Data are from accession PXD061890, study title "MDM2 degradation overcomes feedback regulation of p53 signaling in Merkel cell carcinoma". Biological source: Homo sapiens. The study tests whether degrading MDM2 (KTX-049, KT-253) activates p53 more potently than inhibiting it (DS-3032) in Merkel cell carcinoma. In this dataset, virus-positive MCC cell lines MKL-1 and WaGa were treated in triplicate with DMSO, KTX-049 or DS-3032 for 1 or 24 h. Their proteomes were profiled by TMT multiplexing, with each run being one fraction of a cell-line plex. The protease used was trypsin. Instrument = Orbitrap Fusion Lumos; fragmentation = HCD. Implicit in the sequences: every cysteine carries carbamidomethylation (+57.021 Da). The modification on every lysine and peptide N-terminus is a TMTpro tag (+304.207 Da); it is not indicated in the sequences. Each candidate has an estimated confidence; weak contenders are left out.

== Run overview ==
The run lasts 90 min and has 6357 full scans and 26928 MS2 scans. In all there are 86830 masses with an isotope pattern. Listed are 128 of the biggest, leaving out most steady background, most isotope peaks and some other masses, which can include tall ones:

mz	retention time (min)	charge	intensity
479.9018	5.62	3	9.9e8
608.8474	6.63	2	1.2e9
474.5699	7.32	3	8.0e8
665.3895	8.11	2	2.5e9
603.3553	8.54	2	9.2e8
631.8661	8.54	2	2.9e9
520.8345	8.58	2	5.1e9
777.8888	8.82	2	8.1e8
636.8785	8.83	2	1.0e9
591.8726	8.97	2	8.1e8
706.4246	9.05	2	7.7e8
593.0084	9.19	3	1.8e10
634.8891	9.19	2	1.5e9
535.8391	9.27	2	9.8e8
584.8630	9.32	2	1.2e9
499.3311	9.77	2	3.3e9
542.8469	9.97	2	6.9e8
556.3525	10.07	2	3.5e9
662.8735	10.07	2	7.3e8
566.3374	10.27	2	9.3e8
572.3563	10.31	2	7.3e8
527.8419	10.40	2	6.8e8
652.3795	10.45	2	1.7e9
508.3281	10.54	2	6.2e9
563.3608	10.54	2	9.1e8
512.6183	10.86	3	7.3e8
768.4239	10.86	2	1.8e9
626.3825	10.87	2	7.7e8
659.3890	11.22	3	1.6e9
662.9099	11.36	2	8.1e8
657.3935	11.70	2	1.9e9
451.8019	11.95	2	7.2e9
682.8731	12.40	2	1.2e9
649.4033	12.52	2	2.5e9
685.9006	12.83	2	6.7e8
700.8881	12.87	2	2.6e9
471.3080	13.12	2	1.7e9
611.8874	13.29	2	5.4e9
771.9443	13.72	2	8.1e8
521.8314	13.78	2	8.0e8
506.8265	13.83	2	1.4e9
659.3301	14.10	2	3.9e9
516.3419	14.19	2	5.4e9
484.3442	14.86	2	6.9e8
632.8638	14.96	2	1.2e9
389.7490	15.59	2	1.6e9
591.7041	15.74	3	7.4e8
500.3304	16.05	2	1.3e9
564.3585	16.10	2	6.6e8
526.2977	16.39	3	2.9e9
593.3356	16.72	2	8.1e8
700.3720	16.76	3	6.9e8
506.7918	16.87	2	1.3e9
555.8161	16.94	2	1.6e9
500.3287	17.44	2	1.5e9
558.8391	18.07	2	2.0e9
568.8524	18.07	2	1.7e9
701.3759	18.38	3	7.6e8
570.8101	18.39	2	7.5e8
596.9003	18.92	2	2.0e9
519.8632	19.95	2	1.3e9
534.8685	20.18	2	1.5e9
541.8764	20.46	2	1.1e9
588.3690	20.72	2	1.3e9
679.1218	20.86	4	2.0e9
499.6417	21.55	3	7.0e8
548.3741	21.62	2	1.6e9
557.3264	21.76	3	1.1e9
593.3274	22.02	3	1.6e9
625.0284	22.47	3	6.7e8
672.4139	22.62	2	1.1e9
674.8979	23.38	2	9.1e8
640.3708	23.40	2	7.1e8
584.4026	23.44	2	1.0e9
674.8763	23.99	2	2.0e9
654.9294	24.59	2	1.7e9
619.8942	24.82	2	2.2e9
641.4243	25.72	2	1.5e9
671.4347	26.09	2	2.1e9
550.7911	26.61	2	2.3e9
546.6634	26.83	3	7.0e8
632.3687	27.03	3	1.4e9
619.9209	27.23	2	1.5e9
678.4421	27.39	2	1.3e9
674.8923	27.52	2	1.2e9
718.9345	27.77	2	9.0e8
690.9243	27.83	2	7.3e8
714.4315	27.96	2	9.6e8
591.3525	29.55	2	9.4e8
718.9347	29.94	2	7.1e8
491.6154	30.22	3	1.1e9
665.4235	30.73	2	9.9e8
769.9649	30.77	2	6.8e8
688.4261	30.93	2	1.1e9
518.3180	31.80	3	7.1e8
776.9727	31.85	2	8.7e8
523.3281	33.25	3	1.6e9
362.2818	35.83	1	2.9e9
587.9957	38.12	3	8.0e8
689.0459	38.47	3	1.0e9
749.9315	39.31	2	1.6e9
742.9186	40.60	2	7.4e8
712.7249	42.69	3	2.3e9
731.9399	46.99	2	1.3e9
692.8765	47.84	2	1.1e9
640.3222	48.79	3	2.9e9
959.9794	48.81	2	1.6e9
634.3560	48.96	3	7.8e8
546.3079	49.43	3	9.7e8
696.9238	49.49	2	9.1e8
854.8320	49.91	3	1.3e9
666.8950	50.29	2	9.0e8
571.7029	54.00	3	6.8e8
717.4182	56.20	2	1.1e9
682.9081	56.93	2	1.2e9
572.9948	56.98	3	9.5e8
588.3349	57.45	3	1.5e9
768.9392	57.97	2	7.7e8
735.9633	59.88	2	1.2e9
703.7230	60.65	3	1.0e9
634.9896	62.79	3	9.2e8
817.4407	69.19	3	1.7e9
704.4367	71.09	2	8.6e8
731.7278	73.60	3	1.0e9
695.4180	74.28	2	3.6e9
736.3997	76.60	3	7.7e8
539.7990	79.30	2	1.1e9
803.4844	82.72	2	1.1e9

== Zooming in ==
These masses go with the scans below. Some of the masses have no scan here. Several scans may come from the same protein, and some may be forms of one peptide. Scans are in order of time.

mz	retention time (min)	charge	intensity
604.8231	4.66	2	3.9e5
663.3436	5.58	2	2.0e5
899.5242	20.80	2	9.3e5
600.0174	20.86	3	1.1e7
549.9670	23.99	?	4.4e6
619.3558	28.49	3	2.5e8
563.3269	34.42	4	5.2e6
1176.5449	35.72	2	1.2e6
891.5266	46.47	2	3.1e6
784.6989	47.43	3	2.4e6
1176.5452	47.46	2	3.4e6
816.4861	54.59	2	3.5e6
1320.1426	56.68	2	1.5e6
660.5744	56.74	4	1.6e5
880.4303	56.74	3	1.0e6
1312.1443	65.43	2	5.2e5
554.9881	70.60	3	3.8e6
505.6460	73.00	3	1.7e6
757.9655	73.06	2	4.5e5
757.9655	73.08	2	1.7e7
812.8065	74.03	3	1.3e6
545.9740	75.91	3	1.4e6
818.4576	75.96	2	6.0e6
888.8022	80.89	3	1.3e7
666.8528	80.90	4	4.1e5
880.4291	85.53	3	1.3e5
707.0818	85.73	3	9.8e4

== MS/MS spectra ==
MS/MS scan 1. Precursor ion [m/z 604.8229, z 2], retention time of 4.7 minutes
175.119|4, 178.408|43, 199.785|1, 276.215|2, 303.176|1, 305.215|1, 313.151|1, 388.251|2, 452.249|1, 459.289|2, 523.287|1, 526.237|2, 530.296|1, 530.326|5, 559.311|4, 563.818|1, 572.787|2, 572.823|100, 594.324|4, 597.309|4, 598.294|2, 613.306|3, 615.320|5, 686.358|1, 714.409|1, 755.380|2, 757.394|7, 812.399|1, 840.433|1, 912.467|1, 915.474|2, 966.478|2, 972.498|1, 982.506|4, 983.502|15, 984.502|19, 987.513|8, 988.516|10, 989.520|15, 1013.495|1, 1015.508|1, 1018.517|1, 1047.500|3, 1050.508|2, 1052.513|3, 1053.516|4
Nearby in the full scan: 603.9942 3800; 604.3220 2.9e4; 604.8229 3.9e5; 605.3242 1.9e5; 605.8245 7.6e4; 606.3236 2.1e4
Peak identities:
| m/z | ion |
|---|---|
| 175.119 | y1 |
| 303.176 | y2 |
| 615.320 | y5 |
| 686.358 | y6 |
| 757.394 | y7 |
| 452.249 | b1 |
| 523.287 | b2 |
| 594.324 | b3 |
| 597.309 | y5-H2O |
| 598.294 | y5-NH3 |
| 459.289 | b2-CH4SO |
| 530.326 | b3-CH4SO |
| 714.409 | b5-CH4SO |
| 572.823 | parent-CH4SO^2 |
| 305.215 | cleaved tag |
Top hit: M[Oxidation]AAPSQQR (0.90)
Source protein: Cytosolic iron-sulfur assembly component 3 (CIAO3, Q9H6Q4)

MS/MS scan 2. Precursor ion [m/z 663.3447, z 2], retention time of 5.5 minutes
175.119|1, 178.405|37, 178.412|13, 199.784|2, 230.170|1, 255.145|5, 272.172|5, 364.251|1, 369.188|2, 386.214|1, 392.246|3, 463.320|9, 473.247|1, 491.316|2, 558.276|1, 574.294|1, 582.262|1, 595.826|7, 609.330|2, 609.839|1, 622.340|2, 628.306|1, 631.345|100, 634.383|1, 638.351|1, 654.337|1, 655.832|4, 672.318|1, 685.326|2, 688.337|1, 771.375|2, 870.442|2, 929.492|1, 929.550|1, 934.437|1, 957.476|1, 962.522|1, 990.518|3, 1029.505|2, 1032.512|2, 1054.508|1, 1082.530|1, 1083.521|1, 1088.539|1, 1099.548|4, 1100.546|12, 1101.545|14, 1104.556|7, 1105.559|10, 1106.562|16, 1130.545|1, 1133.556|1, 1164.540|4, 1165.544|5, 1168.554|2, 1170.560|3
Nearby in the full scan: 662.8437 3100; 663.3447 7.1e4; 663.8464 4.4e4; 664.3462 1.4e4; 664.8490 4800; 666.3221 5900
Peak identities:
| m/z | ion |
|---|---|
| 175.119 | y1 |
| 272.172 | y2 |
| 386.214 | y3 |
| 473.247 | y4 |
| 574.294 | y5 |
| 688.337 | y6 |
| 934.437 | y8 |
| 392.246 | b1 |
| 491.316 | b2 |
| 638.351 | b3 |
| 1054.508 | b7 |
| 255.145 | y2-NH3 |
| 369.188 | y3-NH3 |
| 771.375 | y7-CH4SO |
| 870.442 | y8-CH4SO |
| 990.518 | b7-CH4SO |
| 1133.556 | b8-H2O |
| 364.251 | a1 |
| 463.320 | a2 |
| 631.345 | parent-CH4SO^2 |
| 654.337 | parent-H2O^2 |
Top hit: SVM[Oxidation]NTSNPR (0.90)
Source protein: Probable phospholipid-transporting ATPase IIA (ATP9A, O75110)

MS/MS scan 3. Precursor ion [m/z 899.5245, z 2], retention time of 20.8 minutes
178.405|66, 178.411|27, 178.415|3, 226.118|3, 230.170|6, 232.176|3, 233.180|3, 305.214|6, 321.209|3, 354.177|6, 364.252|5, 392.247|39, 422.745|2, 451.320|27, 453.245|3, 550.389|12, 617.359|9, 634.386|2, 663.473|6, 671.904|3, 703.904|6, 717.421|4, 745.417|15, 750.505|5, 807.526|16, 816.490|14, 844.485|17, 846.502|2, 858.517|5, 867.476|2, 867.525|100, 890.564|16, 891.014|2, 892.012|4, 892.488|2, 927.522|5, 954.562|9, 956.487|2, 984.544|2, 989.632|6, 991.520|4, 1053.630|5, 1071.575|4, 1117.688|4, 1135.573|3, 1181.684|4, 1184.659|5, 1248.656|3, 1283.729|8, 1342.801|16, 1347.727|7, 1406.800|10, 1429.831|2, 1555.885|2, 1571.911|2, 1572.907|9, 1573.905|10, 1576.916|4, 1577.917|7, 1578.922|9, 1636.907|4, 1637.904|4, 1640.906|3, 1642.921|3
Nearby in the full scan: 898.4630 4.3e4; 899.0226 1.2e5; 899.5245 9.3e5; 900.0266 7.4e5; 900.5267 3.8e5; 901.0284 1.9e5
Peak identities:
| m/z | ion |
|---|---|
| 451.320 | y1 |
| 550.389 | y2 |
| 663.473 | y3 |
| 750.505 | y4 |
| 807.526 | y5 |
| 954.562 | y6 |
| 1053.630 | y7 |
| 1181.684 | y8 |
| 1406.800 | y10 |
| 703.904 | y10^2 |
| 392.247 | b1 |
| 617.359 | b3 |
| 745.417 | b4 |
| 844.485 | b5 |
| 991.520 | b6 |
| 1135.573 | b8 |
| 1248.656 | b9 |
| 1347.727 | b10 |
| 890.564 | y6-CH4SO |
| 989.632 | y7-CH4SO |
| 1117.688 | y8-CH4SO |
| 1342.801 | y10-CH4SO |
| 671.904 | y10-CH4SO^2 |
| 927.522 | b6-CH4SO |
| 984.544 | b7-CH4SO |
| 1071.575 | b8-CH4SO |
| 1184.659 | b9-CH4SO |
| 1283.729 | b10-CH4SO |
| 364.252 | a1 |
| 717.421 | a4 |
| 816.490 | a5 |
| 867.525 | parent-CH4SO^2 |
| 891.014 | parent-NH3^2 |
| 354.177 | internal-PQQ |
| 453.245 | internal-PQQV |
| 305.214 | cleaved tag |
Top hit: SPQQVM[Oxidation]GSLVK (0.99)
Source protein: Cytosolic iron-sulfur assembly component 3 (CIAO3, Q9H6Q4) (or a close relative)

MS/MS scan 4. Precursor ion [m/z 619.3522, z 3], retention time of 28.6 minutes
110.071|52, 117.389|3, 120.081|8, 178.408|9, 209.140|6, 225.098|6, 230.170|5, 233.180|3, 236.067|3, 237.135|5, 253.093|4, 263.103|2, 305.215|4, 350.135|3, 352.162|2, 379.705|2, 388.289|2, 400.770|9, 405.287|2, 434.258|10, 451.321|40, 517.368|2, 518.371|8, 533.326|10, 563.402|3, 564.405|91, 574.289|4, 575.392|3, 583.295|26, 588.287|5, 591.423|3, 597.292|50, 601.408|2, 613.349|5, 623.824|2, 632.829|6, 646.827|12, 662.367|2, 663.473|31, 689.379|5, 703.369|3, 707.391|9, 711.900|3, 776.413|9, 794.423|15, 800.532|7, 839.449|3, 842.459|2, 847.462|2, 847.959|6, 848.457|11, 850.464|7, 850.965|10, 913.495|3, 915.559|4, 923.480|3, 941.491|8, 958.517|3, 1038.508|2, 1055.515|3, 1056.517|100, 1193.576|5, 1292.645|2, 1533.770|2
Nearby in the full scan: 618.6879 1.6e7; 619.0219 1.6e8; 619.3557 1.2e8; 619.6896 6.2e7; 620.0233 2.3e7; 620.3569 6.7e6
Peak identities:
| m/z | ion |
|---|---|
| 451.321 | y1 |
| 564.405 | y2 |
| 663.473 | y3 |
| 800.532 | y4 |
| 400.770 | y4^2 |
| 915.559 | y5 |
| 662.367 | y9^2 |
| 711.900 | y10^2 |
| 434.258 | b1 |
| 533.326 | b2 |
| 707.391 | b4 |
| 794.423 | b5 |
| 941.491 | b6 |
| 1056.517 | b7 |
| 1193.576 | b8 |
| 597.292 | b8^2 |
| 1292.645 | b9 |
| 646.827 | b9^2 |
| 703.369 | b10^2 |
| 689.379 | b4-H2O |
| 776.413 | b5-H2O |
| 923.480 | b6-H2O |
| 1038.508 | b7-H2O |
| 588.287 | b8-H2O^2 |
| 913.495 | a6 |
| 613.349 | parent-H2O^3 |
| 209.140 | internal-HV-CO |
| 225.098 | internal-DH-CO |
| 237.135 | internal-HV |
| 253.093 | internal-DH |
| 263.103 | internal-FD |
| 350.135 | internal-SFD |
| 352.162 | internal-DHV |
| 110.071 | imm. H |
| 120.081 | imm. F |
| 305.215 | cleaved tag |
Top hit: EVSSSFDHVIK (0.99)
Source protein: Mitochondrial carrier homolog 2 (MTCH2, Q9Y6C9)

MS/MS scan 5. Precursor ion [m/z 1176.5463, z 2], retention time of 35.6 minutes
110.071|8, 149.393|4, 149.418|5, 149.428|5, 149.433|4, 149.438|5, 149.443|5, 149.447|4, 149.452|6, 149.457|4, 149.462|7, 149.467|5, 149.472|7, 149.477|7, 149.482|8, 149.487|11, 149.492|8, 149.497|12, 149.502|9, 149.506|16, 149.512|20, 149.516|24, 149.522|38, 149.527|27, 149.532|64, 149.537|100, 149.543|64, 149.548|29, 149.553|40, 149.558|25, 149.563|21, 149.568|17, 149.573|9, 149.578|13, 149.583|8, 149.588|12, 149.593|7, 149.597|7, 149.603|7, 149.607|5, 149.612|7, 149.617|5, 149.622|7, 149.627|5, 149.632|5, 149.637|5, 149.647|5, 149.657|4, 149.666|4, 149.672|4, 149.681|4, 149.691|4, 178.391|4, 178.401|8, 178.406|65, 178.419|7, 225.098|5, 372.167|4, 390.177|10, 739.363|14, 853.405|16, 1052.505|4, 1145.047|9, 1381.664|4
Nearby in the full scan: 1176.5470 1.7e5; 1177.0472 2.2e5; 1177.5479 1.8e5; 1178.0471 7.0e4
Peak identities:
| m/z | ion |
|---|---|
| 390.177 | y3 |
| 739.363 | b4 |
| 853.405 | b5 |
| 1381.664 | b10 |
| 372.167 | y3-H2O |
| 110.071 | imm. H |
Top hit: STMDNPTTTQYASLM[Oxidation]HSF (0.60)
Source protein: Dynein light chain roadblock-type 1 (DYNLRB1, Q9NP97), if the peptide is right

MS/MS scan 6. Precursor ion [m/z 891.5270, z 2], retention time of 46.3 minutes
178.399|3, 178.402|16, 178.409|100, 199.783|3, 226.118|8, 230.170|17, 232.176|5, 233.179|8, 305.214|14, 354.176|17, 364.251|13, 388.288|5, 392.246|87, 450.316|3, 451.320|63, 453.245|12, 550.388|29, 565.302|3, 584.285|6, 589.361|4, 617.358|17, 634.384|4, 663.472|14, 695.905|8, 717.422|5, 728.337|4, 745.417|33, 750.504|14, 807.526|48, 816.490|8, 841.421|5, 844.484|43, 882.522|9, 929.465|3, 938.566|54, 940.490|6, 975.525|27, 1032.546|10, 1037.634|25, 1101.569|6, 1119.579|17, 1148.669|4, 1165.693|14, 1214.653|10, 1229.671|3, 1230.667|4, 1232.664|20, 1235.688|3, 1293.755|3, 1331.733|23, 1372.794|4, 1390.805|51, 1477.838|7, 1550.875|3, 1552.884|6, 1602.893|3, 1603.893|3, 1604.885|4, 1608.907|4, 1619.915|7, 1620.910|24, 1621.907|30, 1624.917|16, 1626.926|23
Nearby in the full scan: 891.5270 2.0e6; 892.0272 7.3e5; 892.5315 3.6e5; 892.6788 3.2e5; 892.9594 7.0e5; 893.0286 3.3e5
Relative to scan 3, this peptide measures about 15.99 Da lighter. The peaks in common include scan 3's b3, b4, b5, y1, y2, y3, y4 and y5. Shifted by that mass: scan 3's b6 to 975.525, b8 to 1119.579, b9 to 1232.664, b10 to 1331.733, y6 to 938.566.
Peak identities:
| m/z | ion |
|---|---|
| 451.320 | y1 |
| 550.388 | y2 |
| 663.472 | y3 |
| 750.504 | y4 |
| 807.526 | y5 |
| 938.566 | y6 |
| 1037.634 | y7 |
| 1165.693 | y8 |
| 1293.755 | y9 |
| 1390.805 | y10 |
| 695.905 | y10^2 |
| 392.246 | b1 |
| 617.358 | b3 |
| 745.417 | b4 |
| 844.484 | b5 |
| 975.525 | b6 |
| 1032.546 | b7 |
| 1119.579 | b8 |
| 1232.664 | b9 |
| 1331.733 | b10 |
| 1148.669 | y8-NH3 |
| 1372.794 | y10-H2O |
| 1101.569 | b8-H2O |
| 1214.653 | b9-H2O |
| 364.251 | a1 |
| 589.361 | a3 |
| 717.422 | a4 |
| 816.490 | a5 |
| 882.522 | parent-H2O^2 |
| 226.118 | internal-PQ |
| 354.176 | internal-PQQ |
| 453.245 | internal-PQQV |
| 584.285 | internal-PQQVM |
| 305.214 | cleaved tag |
Top hit: SPQQVMGSLVK (0.99)
Source protein: Cytosolic iron-sulfur assembly component 3 (CIAO3, Q9H6Q4) (or a close relative)

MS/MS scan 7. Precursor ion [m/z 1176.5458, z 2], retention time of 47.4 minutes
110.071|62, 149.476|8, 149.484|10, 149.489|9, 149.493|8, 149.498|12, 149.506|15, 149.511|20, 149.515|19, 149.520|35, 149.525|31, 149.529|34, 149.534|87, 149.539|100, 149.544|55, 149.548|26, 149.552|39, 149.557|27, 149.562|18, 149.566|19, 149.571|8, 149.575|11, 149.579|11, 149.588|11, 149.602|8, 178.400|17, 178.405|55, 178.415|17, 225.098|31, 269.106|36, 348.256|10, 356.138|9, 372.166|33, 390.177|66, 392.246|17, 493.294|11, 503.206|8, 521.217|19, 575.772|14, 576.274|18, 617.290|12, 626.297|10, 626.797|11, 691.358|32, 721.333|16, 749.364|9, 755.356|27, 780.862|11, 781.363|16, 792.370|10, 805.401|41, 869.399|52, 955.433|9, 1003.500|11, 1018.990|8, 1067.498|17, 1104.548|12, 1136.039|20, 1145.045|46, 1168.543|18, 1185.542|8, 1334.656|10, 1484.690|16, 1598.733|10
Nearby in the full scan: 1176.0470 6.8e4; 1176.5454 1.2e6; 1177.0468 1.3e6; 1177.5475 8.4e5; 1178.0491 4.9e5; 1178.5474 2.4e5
Peak identities:
| m/z | ion |
|---|---|
| 390.177 | y3 |
| 521.217 | y4 |
| 721.333 | y6 |
| 792.370 | y7 |
| 955.433 | y8 |
| 392.246 | b1 |
| 493.294 | b2 |
| 755.356 | b4 |
| 869.399 | b5 |
| 1067.498 | b7 |
| 1168.543 | b8 |
| 372.166 | y3-H2O |
| 503.206 | y4-H2O |
| 691.358 | b4-CH4SO |
| 805.401 | b5-CH4SO |
| 1003.500 | b7-CH4SO |
| 1104.548 | b8-CH4SO |
| 356.138 | internal-MHS |
| 110.071 | imm. H |
Top hit: STM[Oxidation]DNPTTTQYASLMHSF (0.99)
Source protein: Dynein light chain roadblock-type 1 (DYNLRB1, Q9NP97)

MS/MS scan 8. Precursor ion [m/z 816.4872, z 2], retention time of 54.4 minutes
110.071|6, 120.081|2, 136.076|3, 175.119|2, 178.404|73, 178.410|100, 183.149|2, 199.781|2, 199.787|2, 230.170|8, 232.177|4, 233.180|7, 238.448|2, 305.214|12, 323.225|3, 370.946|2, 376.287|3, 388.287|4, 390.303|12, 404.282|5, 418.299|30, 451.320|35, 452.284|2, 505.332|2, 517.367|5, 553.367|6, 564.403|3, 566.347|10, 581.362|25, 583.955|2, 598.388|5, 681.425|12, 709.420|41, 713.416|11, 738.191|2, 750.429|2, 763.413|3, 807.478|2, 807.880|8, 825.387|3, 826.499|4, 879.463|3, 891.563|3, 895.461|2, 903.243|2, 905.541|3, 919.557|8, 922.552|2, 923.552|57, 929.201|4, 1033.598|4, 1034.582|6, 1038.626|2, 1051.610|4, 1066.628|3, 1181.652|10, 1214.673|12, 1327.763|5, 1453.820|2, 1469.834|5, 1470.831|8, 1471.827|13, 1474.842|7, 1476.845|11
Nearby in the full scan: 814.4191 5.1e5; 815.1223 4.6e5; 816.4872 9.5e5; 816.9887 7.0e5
Peak identities: nothing assigned
Top hit: not identified

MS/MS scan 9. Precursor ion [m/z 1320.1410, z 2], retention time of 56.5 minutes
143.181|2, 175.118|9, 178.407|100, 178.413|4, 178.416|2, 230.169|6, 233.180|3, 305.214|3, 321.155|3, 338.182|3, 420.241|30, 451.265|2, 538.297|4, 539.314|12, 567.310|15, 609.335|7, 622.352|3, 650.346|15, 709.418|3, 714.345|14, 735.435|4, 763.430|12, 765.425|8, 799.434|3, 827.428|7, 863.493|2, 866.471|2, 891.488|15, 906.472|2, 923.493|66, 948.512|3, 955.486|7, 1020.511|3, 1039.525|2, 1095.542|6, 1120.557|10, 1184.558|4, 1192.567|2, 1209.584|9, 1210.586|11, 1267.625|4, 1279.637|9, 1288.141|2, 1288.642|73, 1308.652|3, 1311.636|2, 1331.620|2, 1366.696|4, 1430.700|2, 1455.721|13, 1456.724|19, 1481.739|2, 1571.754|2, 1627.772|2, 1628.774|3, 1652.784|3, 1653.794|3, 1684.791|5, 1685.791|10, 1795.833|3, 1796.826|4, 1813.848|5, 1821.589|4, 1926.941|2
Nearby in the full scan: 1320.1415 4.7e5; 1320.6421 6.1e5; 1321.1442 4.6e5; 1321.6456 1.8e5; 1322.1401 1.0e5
Peak identities:
| m/z | ion |
|---|---|
| 175.118 | y1 |
| 338.182 | y2 |
| 451.265 | y3 |
| 538.297 | y4 |
| 609.335 | y5 |
| 765.425 | y7 |
| 866.471 | y8 |
| 923.493 | y9 |
| 1095.542 | y11 |
| 1209.584 | y12 |
| 1308.652 | y13 |
| 1455.721 | y14 |
| 1627.772 | y16 |
| 1684.791 | y17 |
| 420.241 | b1 |
| 567.310 | b2 |
| 714.345 | b3 |
| 827.428 | b4 |
| 955.486 | b5 |
| 1184.558 | b8 |
| 1331.620 | b9 |
| 1430.700 | b10 |
| 321.155 | y2-NH3 |
| 906.472 | y9-NH3 |
| 1020.511 | y10-H2O |
| 1192.567 | y12-NH3 |
| 1795.833 | y18-NH3 |
| 650.346 | b3-CH4SO |
| 763.430 | b4-CH4SO |
| 891.488 | b5-CH4SO |
| 948.512 | b6-CH4SO |
| 1120.557 | b8-CH4SO |
| 1267.625 | b9-CH4SO |
| 1366.696 | b10-CH4SO |
| 1652.784 | b13-CH4SO |
| 539.314 | a2 |
| 799.434 | a4 |
| 1288.141 | parent-CH4SO^2 |
| 1311.636 | parent-NH3^2 |
| 305.214 | cleaved tag |
| 1210.586 | y12 isotope |
| 1456.724 | y14 isotope |
| 1628.774 | y16 isotope |
| 1653.794 | b13-CH4SO isotope |
| 1796.826 | y18-NH3 isotope |
Top hit: DFM[Oxidation]IQGGDFVNGDGTGVASIYR (0.99)
Source protein: Peptidyl-prolyl cis-trans isomerase H (PPIH, O43447)

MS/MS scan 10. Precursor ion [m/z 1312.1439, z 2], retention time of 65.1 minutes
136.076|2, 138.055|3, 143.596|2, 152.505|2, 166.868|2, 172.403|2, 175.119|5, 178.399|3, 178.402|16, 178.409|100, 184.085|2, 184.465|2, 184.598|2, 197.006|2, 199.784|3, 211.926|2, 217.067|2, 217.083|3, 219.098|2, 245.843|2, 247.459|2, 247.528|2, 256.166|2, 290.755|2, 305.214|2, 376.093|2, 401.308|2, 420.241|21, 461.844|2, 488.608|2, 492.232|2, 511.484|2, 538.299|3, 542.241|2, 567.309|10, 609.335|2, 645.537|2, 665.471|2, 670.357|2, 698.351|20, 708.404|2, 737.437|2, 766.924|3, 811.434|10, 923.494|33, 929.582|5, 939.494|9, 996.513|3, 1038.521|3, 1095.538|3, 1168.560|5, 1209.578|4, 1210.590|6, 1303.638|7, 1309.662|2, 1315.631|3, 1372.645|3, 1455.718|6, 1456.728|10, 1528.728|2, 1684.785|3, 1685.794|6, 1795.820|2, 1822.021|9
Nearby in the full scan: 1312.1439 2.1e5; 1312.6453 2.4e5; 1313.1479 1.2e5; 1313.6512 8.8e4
Relative to scan 9, this peptide measures about 15.99 Da lighter. Recurring here: that scan's y1, y4, y5, y9, y11, y12, y14 and y17. Shifted by that mass: scan 9's b3 to 698.351, b4 to 811.434, b5 to 939.494, b8 to 1168.560, b9 to 1315.631.
Peak identities:
| m/z | ion |
|---|---|
| 175.119 | y1 |
| 538.299 | y4 |
| 609.335 | y5 |
| 708.404 | y6 |
| 923.494 | y9 |
| 1038.521 | y10 |
| 1095.538 | y11 |
| 1209.578 | y12 |
| 1455.718 | y14 |
| 1684.785 | y17 |
| 420.241 | b1 |
| 567.309 | b2 |
| 698.351 | b3 |
| 811.434 | b4 |
| 939.494 | b5 |
| 996.513 | b6 |
| 1168.560 | b8 |
| 1315.631 | b9 |
| 1528.728 | b11 |
| 1795.820 | y18-NH3 |
| 670.357 | a3 |
| 1303.638 | parent-NH3^2 |
| 136.076 | imm. Y |
| 305.214 | cleaved tag |
| 1210.590 | y12 isotope |
Top hit: DFMIQGGDFVNGDGTGVASIYR (0.99)
Source protein: Peptidyl-prolyl cis-trans isomerase H (PPIH, O43447)

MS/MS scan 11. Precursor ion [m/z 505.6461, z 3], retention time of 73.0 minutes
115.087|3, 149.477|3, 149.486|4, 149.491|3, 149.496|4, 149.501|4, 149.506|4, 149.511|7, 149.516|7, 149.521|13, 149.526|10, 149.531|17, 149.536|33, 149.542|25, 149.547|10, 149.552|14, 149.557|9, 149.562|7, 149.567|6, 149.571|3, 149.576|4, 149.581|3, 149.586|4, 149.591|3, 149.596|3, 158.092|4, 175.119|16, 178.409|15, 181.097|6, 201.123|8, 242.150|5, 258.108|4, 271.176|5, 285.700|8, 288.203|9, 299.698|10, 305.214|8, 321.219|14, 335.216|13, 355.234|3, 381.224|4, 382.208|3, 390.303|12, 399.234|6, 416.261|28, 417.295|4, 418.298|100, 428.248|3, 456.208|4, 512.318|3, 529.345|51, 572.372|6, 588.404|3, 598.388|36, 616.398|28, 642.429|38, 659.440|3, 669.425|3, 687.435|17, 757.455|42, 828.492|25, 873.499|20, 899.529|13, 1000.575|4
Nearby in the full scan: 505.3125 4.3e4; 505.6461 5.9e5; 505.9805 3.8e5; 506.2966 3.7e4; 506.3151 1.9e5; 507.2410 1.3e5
Peak identities:
| m/z | ion |
|---|---|
| 175.119 | y1 |
| 288.203 | y2 |
| 416.261 | y3 |
| 529.345 | y4 |
| 642.429 | y5 |
| 757.455 | y6 |
| 828.492 | y7 |
| 899.529 | y8 |
| 1000.575 | y9 |
| 418.298 | b1 |
| 616.398 | b3 |
| 687.435 | b4 |
| 873.499 | b6 |
| 158.092 | y1-NH3 |
| 271.176 | y2-NH3 |
| 399.234 | y3-NH3 |
| 512.318 | y4-NH3 |
| 598.388 | b3-H2O |
| 669.425 | b4-H2O |
| 390.303 | a1 |
| 588.404 | a3 |
| 659.440 | a4 |
| 242.150 | internal-LQ |
| 258.108 | internal-AAD |
| 355.234 | internal-LLQ |
| 456.208 | internal-PTAAD |
| 305.214 | cleaved tag |
Top hit: LPTAADLLQIR (0.99)
Source protein: Probable phospholipid-transporting ATPase IIA (ATP9A, O75110)

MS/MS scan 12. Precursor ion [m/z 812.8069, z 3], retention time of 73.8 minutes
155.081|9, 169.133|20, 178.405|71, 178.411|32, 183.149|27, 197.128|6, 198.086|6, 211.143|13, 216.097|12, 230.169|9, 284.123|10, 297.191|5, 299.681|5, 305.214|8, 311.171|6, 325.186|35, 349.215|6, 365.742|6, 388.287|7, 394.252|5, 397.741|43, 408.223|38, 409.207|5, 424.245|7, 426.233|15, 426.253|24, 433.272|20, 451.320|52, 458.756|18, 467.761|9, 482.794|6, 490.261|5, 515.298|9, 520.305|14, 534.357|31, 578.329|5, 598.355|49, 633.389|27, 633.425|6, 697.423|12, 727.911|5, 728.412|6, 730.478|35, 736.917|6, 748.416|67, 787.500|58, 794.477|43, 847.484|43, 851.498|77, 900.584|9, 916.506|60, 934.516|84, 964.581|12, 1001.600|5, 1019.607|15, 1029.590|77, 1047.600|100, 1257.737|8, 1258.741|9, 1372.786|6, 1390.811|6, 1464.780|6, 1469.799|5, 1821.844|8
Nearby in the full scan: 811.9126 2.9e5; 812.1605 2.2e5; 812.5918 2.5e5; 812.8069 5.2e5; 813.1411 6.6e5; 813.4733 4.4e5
Peak identities:
| m/z | ion |
|---|---|
| 451.320 | y1 |
| 598.355 | y2 |
| 299.681 | y2^2 |
| 697.423 | y3 |
| 349.215 | y3^2 |
| 794.477 | y4 |
| 397.741 | y4^2 |
| 851.498 | y5 |
| 426.253 | y5^2 |
| 964.581 | y6 |
| 482.794 | y6^2 |
| 433.272 | b1 |
| 520.305 | b2 |
| 633.389 | b3 |
| 748.416 | b4 |
| 847.484 | b5 |
| 934.516 | b6 |
| 1047.600 | b7 |
| 1257.737 | b9 |
| 534.357 | y2-CH4SO |
| 633.425 | y3-CH4SO |
| 730.478 | y4-CH4SO |
| 365.742 | y4-CH4SO^2 |
| 787.500 | y5-CH4SO |
| 394.252 | y5-CH4SO^2 |
| 900.584 | y6-CH4SO |
| 1372.786 | y10-NH3 |
| 916.506 | b6-H2O |
| 1029.590 | b7-H2O |
| 1019.607 | a7 |
| 155.081 | internal-GP |
| 169.133 | internal-PV-CO |
| 183.149 | internal-LP-CO |
| 197.128 | internal-PV |
| 198.086 | internal-NT-H2O |
| 211.143 | internal-LP |
| 216.097 | internal-NT |
| 325.186 | internal-PLN |
| 426.233 | internal-PLNT |
| 305.214 | cleaved tag |
| 1258.741 | b9 isotope |
Top hit: QSIDVSLPLNTLGPVM[Oxidation]K (0.99)
Source protein: AP-2 complex subunit beta (AP2B1, P63010)

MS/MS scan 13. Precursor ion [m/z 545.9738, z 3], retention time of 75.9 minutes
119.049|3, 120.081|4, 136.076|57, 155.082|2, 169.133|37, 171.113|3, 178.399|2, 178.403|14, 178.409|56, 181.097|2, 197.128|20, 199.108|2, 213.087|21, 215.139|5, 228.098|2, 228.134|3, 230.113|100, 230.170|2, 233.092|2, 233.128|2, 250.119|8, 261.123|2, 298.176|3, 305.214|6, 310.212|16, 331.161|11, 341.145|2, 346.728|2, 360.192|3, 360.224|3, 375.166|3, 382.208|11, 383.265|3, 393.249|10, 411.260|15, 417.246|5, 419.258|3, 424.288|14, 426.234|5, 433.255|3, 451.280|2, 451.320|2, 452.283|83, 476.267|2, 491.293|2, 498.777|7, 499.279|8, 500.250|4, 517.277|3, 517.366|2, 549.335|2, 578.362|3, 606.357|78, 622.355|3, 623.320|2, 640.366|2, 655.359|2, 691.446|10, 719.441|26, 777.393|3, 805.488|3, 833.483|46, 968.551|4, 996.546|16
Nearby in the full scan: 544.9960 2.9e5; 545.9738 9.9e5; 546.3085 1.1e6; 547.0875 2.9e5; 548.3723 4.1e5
Peak identities:
| m/z | ion |
|---|---|
| 230.113 | y2 |
| 331.161 | y3 |
| 640.366 | y6 |
| 452.283 | b1 |
| 549.335 | b2 |
| 606.357 | b3 |
| 719.441 | b4 |
| 833.483 | b5 |
| 996.546 | b6 |
| 213.087 | y2-NH3 |
| 426.234 | y4-H2O |
| 622.355 | y6-H2O |
| 424.288 | a1 |
| 578.362 | a3 |
| 691.446 | a4 |
| 805.488 | a5 |
| 968.551 | a6 |
| 155.082 | internal-PG |
| 169.133 | internal-PV-CO |
| 171.113 | internal-GI |
| 181.097 | internal-TP-H2O |
| 197.128 | internal-PV |
| 199.108 | internal-TP |
| 215.139 | internal-LT |
| 228.134 | internal-IN |
| 233.128 | internal-YP-CO |
| 261.123 | internal-YP |
| 310.212 | internal-PVL |
| 360.192 | internal-YPV |
| 375.166 | internal-NYP |
| 382.208 | internal-PGIN |
| 411.260 | internal-PVLT |
| 120.081 | imm. F |
| 136.076 | imm. Y |
| 305.214 | cleaved tag |
Top hit: FPGINYPVLTPN (0.99)
Source protein: Hydroxymethylglutaryl-CoA lyase, mitochondrial (HMGCL, P35914)

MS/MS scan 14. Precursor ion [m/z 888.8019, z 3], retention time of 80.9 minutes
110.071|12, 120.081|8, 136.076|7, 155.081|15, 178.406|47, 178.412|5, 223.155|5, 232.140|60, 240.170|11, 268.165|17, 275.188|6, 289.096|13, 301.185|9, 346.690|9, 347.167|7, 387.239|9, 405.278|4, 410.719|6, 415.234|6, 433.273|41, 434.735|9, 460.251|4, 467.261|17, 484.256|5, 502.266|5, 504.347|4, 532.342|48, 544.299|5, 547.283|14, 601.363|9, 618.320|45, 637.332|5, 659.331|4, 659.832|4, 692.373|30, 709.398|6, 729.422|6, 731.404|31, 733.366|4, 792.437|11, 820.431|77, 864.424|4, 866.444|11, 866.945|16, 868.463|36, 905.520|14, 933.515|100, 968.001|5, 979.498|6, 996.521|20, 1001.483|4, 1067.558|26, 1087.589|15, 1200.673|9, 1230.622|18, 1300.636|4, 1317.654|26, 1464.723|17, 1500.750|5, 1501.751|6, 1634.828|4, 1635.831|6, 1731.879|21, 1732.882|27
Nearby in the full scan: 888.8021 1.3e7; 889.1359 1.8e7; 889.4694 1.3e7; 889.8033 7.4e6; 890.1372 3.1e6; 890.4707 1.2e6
Peak identities:
| m/z | ion |
|---|---|
| 232.140 | y2 |
| 347.167 | y3 |
| 460.251 | y4 |
| 547.283 | y5 |
| 618.320 | y6 |
| 731.404 | y7 |
| 868.463 | y8 |
| 434.735 | y8^2 |
| 996.521 | y9 |
| 1067.558 | y10 |
| 1230.622 | y11 |
| 1317.654 | y12 |
| 659.331 | y12^2 |
| 1464.723 | y13 |
| 1634.828 | y15 |
| 1731.879 | y16 |
| 866.444 | y16^2 |
| 433.273 | b1 |
| 532.342 | b2 |
| 692.373 | b3 |
| 820.431 | b4 |
| 933.515 | b5 |
| 1087.589 | b7 |
| 1200.673 | b8 |
| 979.498 | y9-NH3 |
| 1300.636 | y12-NH3 |
| 405.278 | a1 |
| 504.347 | a2 |
| 792.437 | a4 |
| 905.520 | a5 |
| 155.081 | internal-PG |
| 268.165 | internal-LPG |
| 289.096 | internal-CQ |
| 415.234 | internal-PGLF |
| 502.266 | internal-PGLFS |
| 110.071 | imm. H |
| 120.081 | imm. F |
| 136.076 | imm. Y |
| 659.832 | y12^2 isotope |
| 866.945 | y16^2 isotope |
| 1635.831 | y15 isotope |
| 1732.882 | y16 isotope |
Top hit: QVCQLPGLFSYAQHIASIDGR (0.99)
Source protein: Mitochondrial carrier homolog 2 (MTCH2, Q9Y6C9)

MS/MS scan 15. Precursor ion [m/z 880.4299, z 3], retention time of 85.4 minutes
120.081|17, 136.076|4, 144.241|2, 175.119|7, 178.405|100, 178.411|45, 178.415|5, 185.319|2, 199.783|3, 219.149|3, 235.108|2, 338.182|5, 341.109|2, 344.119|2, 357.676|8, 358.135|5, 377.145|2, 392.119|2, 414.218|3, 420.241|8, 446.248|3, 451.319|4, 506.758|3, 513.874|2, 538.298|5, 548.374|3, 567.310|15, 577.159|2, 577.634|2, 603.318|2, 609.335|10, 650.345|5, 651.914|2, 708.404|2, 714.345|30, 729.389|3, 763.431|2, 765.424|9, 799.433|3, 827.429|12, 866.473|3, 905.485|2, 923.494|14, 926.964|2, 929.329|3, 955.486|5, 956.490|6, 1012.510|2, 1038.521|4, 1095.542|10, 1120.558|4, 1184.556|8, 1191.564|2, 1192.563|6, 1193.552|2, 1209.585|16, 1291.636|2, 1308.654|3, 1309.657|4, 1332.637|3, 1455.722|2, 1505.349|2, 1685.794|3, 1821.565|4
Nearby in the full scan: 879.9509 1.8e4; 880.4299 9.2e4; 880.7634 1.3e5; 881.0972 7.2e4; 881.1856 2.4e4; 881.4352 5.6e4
The same neutral mass as scan 9, in a different charge state, but 29 min later. Recurring here: that scan's y5, y7, y8, y9, y11, y12, y13 and y14.
Peak identities:
| m/z | ion |
|---|---|
| 175.119 | y1 |
| 338.182 | y2 |
| 538.298 | y4 |
| 609.335 | y5 |
| 708.404 | y6 |
| 765.424 | y7 |
| 866.473 | y8 |
| 923.494 | y9 |
| 1038.521 | y10 |
| 1095.542 | y11 |
| 1209.585 | y12 |
| 1308.654 | y13 |
| 1455.722 | y14 |
| 420.241 | b1 |
| 567.310 | b2 |
| 714.345 | b3 |
| 827.429 | b4 |
| 955.486 | b5 |
| 1012.510 | b6 |
| 1184.556 | b8 |
| 905.485 | y9-H2O |
| 1191.564 | y12-H2O |
| 1192.563 | y12-NH3 |
| 1291.636 | y13-NH3 |
| 650.345 | b3-CH4SO |
| 763.431 | b4-CH4SO |
| 1120.558 | b8-CH4SO |
| 799.433 | a4 |
| 344.119 | internal-NGDG |
| 358.135 | internal-QGGD |
| 377.145 | internal-GGDF |
| 120.081 | imm. F |
| 136.076 | imm. Y |
| 956.490 | b5 isotope |
| 1309.657 | y13 isotope |
Top hit: DFM[Oxidation]IQGGDFVNGDGTGVASIYR (0.99)
Source protein: Peptidyl-prolyl cis-trans isomerase H (PPIH, O43447)

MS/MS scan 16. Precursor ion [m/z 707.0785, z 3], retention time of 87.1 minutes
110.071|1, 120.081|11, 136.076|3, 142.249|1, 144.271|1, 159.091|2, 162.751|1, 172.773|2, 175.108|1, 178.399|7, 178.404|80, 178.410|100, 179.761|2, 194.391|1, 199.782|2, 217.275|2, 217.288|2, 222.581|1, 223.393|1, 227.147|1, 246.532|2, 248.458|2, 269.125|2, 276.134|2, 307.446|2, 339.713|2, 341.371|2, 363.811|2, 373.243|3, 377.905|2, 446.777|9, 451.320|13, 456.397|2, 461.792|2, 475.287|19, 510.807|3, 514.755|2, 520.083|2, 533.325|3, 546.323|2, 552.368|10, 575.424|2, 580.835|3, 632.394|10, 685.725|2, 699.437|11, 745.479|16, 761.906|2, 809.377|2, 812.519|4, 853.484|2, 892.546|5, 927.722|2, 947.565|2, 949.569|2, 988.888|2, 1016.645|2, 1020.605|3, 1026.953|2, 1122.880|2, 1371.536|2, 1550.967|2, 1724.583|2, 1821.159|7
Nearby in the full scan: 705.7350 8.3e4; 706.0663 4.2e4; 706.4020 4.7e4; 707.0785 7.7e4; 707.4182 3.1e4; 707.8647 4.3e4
Peak identities:
| m/z | ion |
|---|---|
| 451.320 | y1 |
| 552.368 | y2 |
| 699.437 | y3 |
| 812.519 | y4 |
| 533.325 | b2 |
| 632.394 | b3 |
| 745.479 | b4 |
| 892.546 | b5 |
| 949.569 | b6 |
| 1020.605 | b7 |
| 276.134 | internal-FGA |
| 120.081 | imm. F |
Top hit: EVVIFGAASELFTK (0.99)
Source protein: Hydroxymethylglutaryl-CoA lyase, mitochondrial (HMGCL, P35914)

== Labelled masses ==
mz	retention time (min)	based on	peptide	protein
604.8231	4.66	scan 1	M[Oxidation]AAPSQQR	CIAO3
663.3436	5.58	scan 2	SVM[Oxidation]NTSNPR	ATP9A
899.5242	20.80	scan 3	SPQQVM[Oxidation]GSLVK	CIAO3 (or a close relative)
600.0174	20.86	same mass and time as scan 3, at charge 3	SPQQVM[Oxidation]GSLVK	CIAO3 (or a close relative)
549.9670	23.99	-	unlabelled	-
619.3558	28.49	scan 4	EVSSSFDHVIK	MTCH2
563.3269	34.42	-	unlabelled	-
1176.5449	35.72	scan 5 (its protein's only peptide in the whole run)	STMDNPTTTQYASLM[Oxidation]HSF (uncertain)	DYNLRB1, if the peptide is right (rests on one peptide)
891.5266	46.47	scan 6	SPQQVMGSLVK	CIAO3 (or a close relative)
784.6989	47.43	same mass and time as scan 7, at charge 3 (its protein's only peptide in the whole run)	STM[Oxidation]DNPTTTQYASLMHSF	DYNLRB1 (rests on one peptide)
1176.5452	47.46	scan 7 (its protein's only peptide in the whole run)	STM[Oxidation]DNPTTTQYASLMHSF	DYNLRB1 (rests on one peptide)
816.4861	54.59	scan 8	unlabelled	-
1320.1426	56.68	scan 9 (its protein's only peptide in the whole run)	DFM[Oxidation]IQGGDFVNGDGTGVASIYR	PPIH (rests on one peptide)
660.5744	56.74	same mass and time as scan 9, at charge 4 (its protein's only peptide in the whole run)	DFM[Oxidation]IQGGDFVNGDGTGVASIYR	PPIH (rests on one peptide)
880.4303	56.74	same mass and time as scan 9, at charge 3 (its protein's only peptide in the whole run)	DFM[Oxidation]IQGGDFVNGDGTGVASIYR	PPIH (rests on one peptide)
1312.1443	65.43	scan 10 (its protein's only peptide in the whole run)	DFMIQGGDFVNGDGTGVASIYR	PPIH (rests on one peptide)
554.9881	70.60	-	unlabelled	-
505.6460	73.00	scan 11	LPTAADLLQIR	ATP9A
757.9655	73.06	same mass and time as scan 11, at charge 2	LPTAADLLQIR	ATP9A
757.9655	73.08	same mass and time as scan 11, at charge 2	LPTAADLLQIR	ATP9A
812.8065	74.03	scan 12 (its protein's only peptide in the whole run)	QSIDVSLPLNTLGPVM[Oxidation]K	AP2B1 (rests on one peptide)
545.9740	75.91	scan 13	FPGINYPVLTPN	HMGCL
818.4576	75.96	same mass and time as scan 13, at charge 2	FPGINYPVLTPN	HMGCL
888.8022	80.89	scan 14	QVCQLPGLFSYAQHIASIDGR	MTCH2
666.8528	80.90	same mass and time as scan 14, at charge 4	QVCQLPGLFSYAQHIASIDGR	MTCH2
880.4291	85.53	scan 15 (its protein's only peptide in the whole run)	DFM[Oxidation]IQGGDFVNGDGTGVASIYR	PPIH (rests on one peptide)
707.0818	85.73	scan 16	EVVIFGAASELFTK	HMGCL

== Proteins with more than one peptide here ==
- Scans 1, 3 and 6: 2 peptides of Cytosolic iron-sulfur assembly component 3 (CIAO3, Q9H6Q4). These scans cover residues 103-110 and 214-224 of its 476 residues. 1 of the peptides could also come from a close relative.
- Scans 2 and 11: 2 peptides of Probable phospholipid-transporting ATPase IIA (ATP9A, O75110). These scans cover residues 210-220 and 282-290 of its 1047 residues.
- Scans 4 and 14: 2 peptides of Mitochondrial carrier homolog 2 (MTCH2, Q9Y6C9). These scans cover residues 47-67 and 112-122 of its 303 residues.
- Scans 13 and 16: 2 peptides of Hydroxymethylglutaryl-CoA lyase, mitochondrial (HMGCL, P35914). These scans cover residues 98-109 and 123-136 of its 325 residues.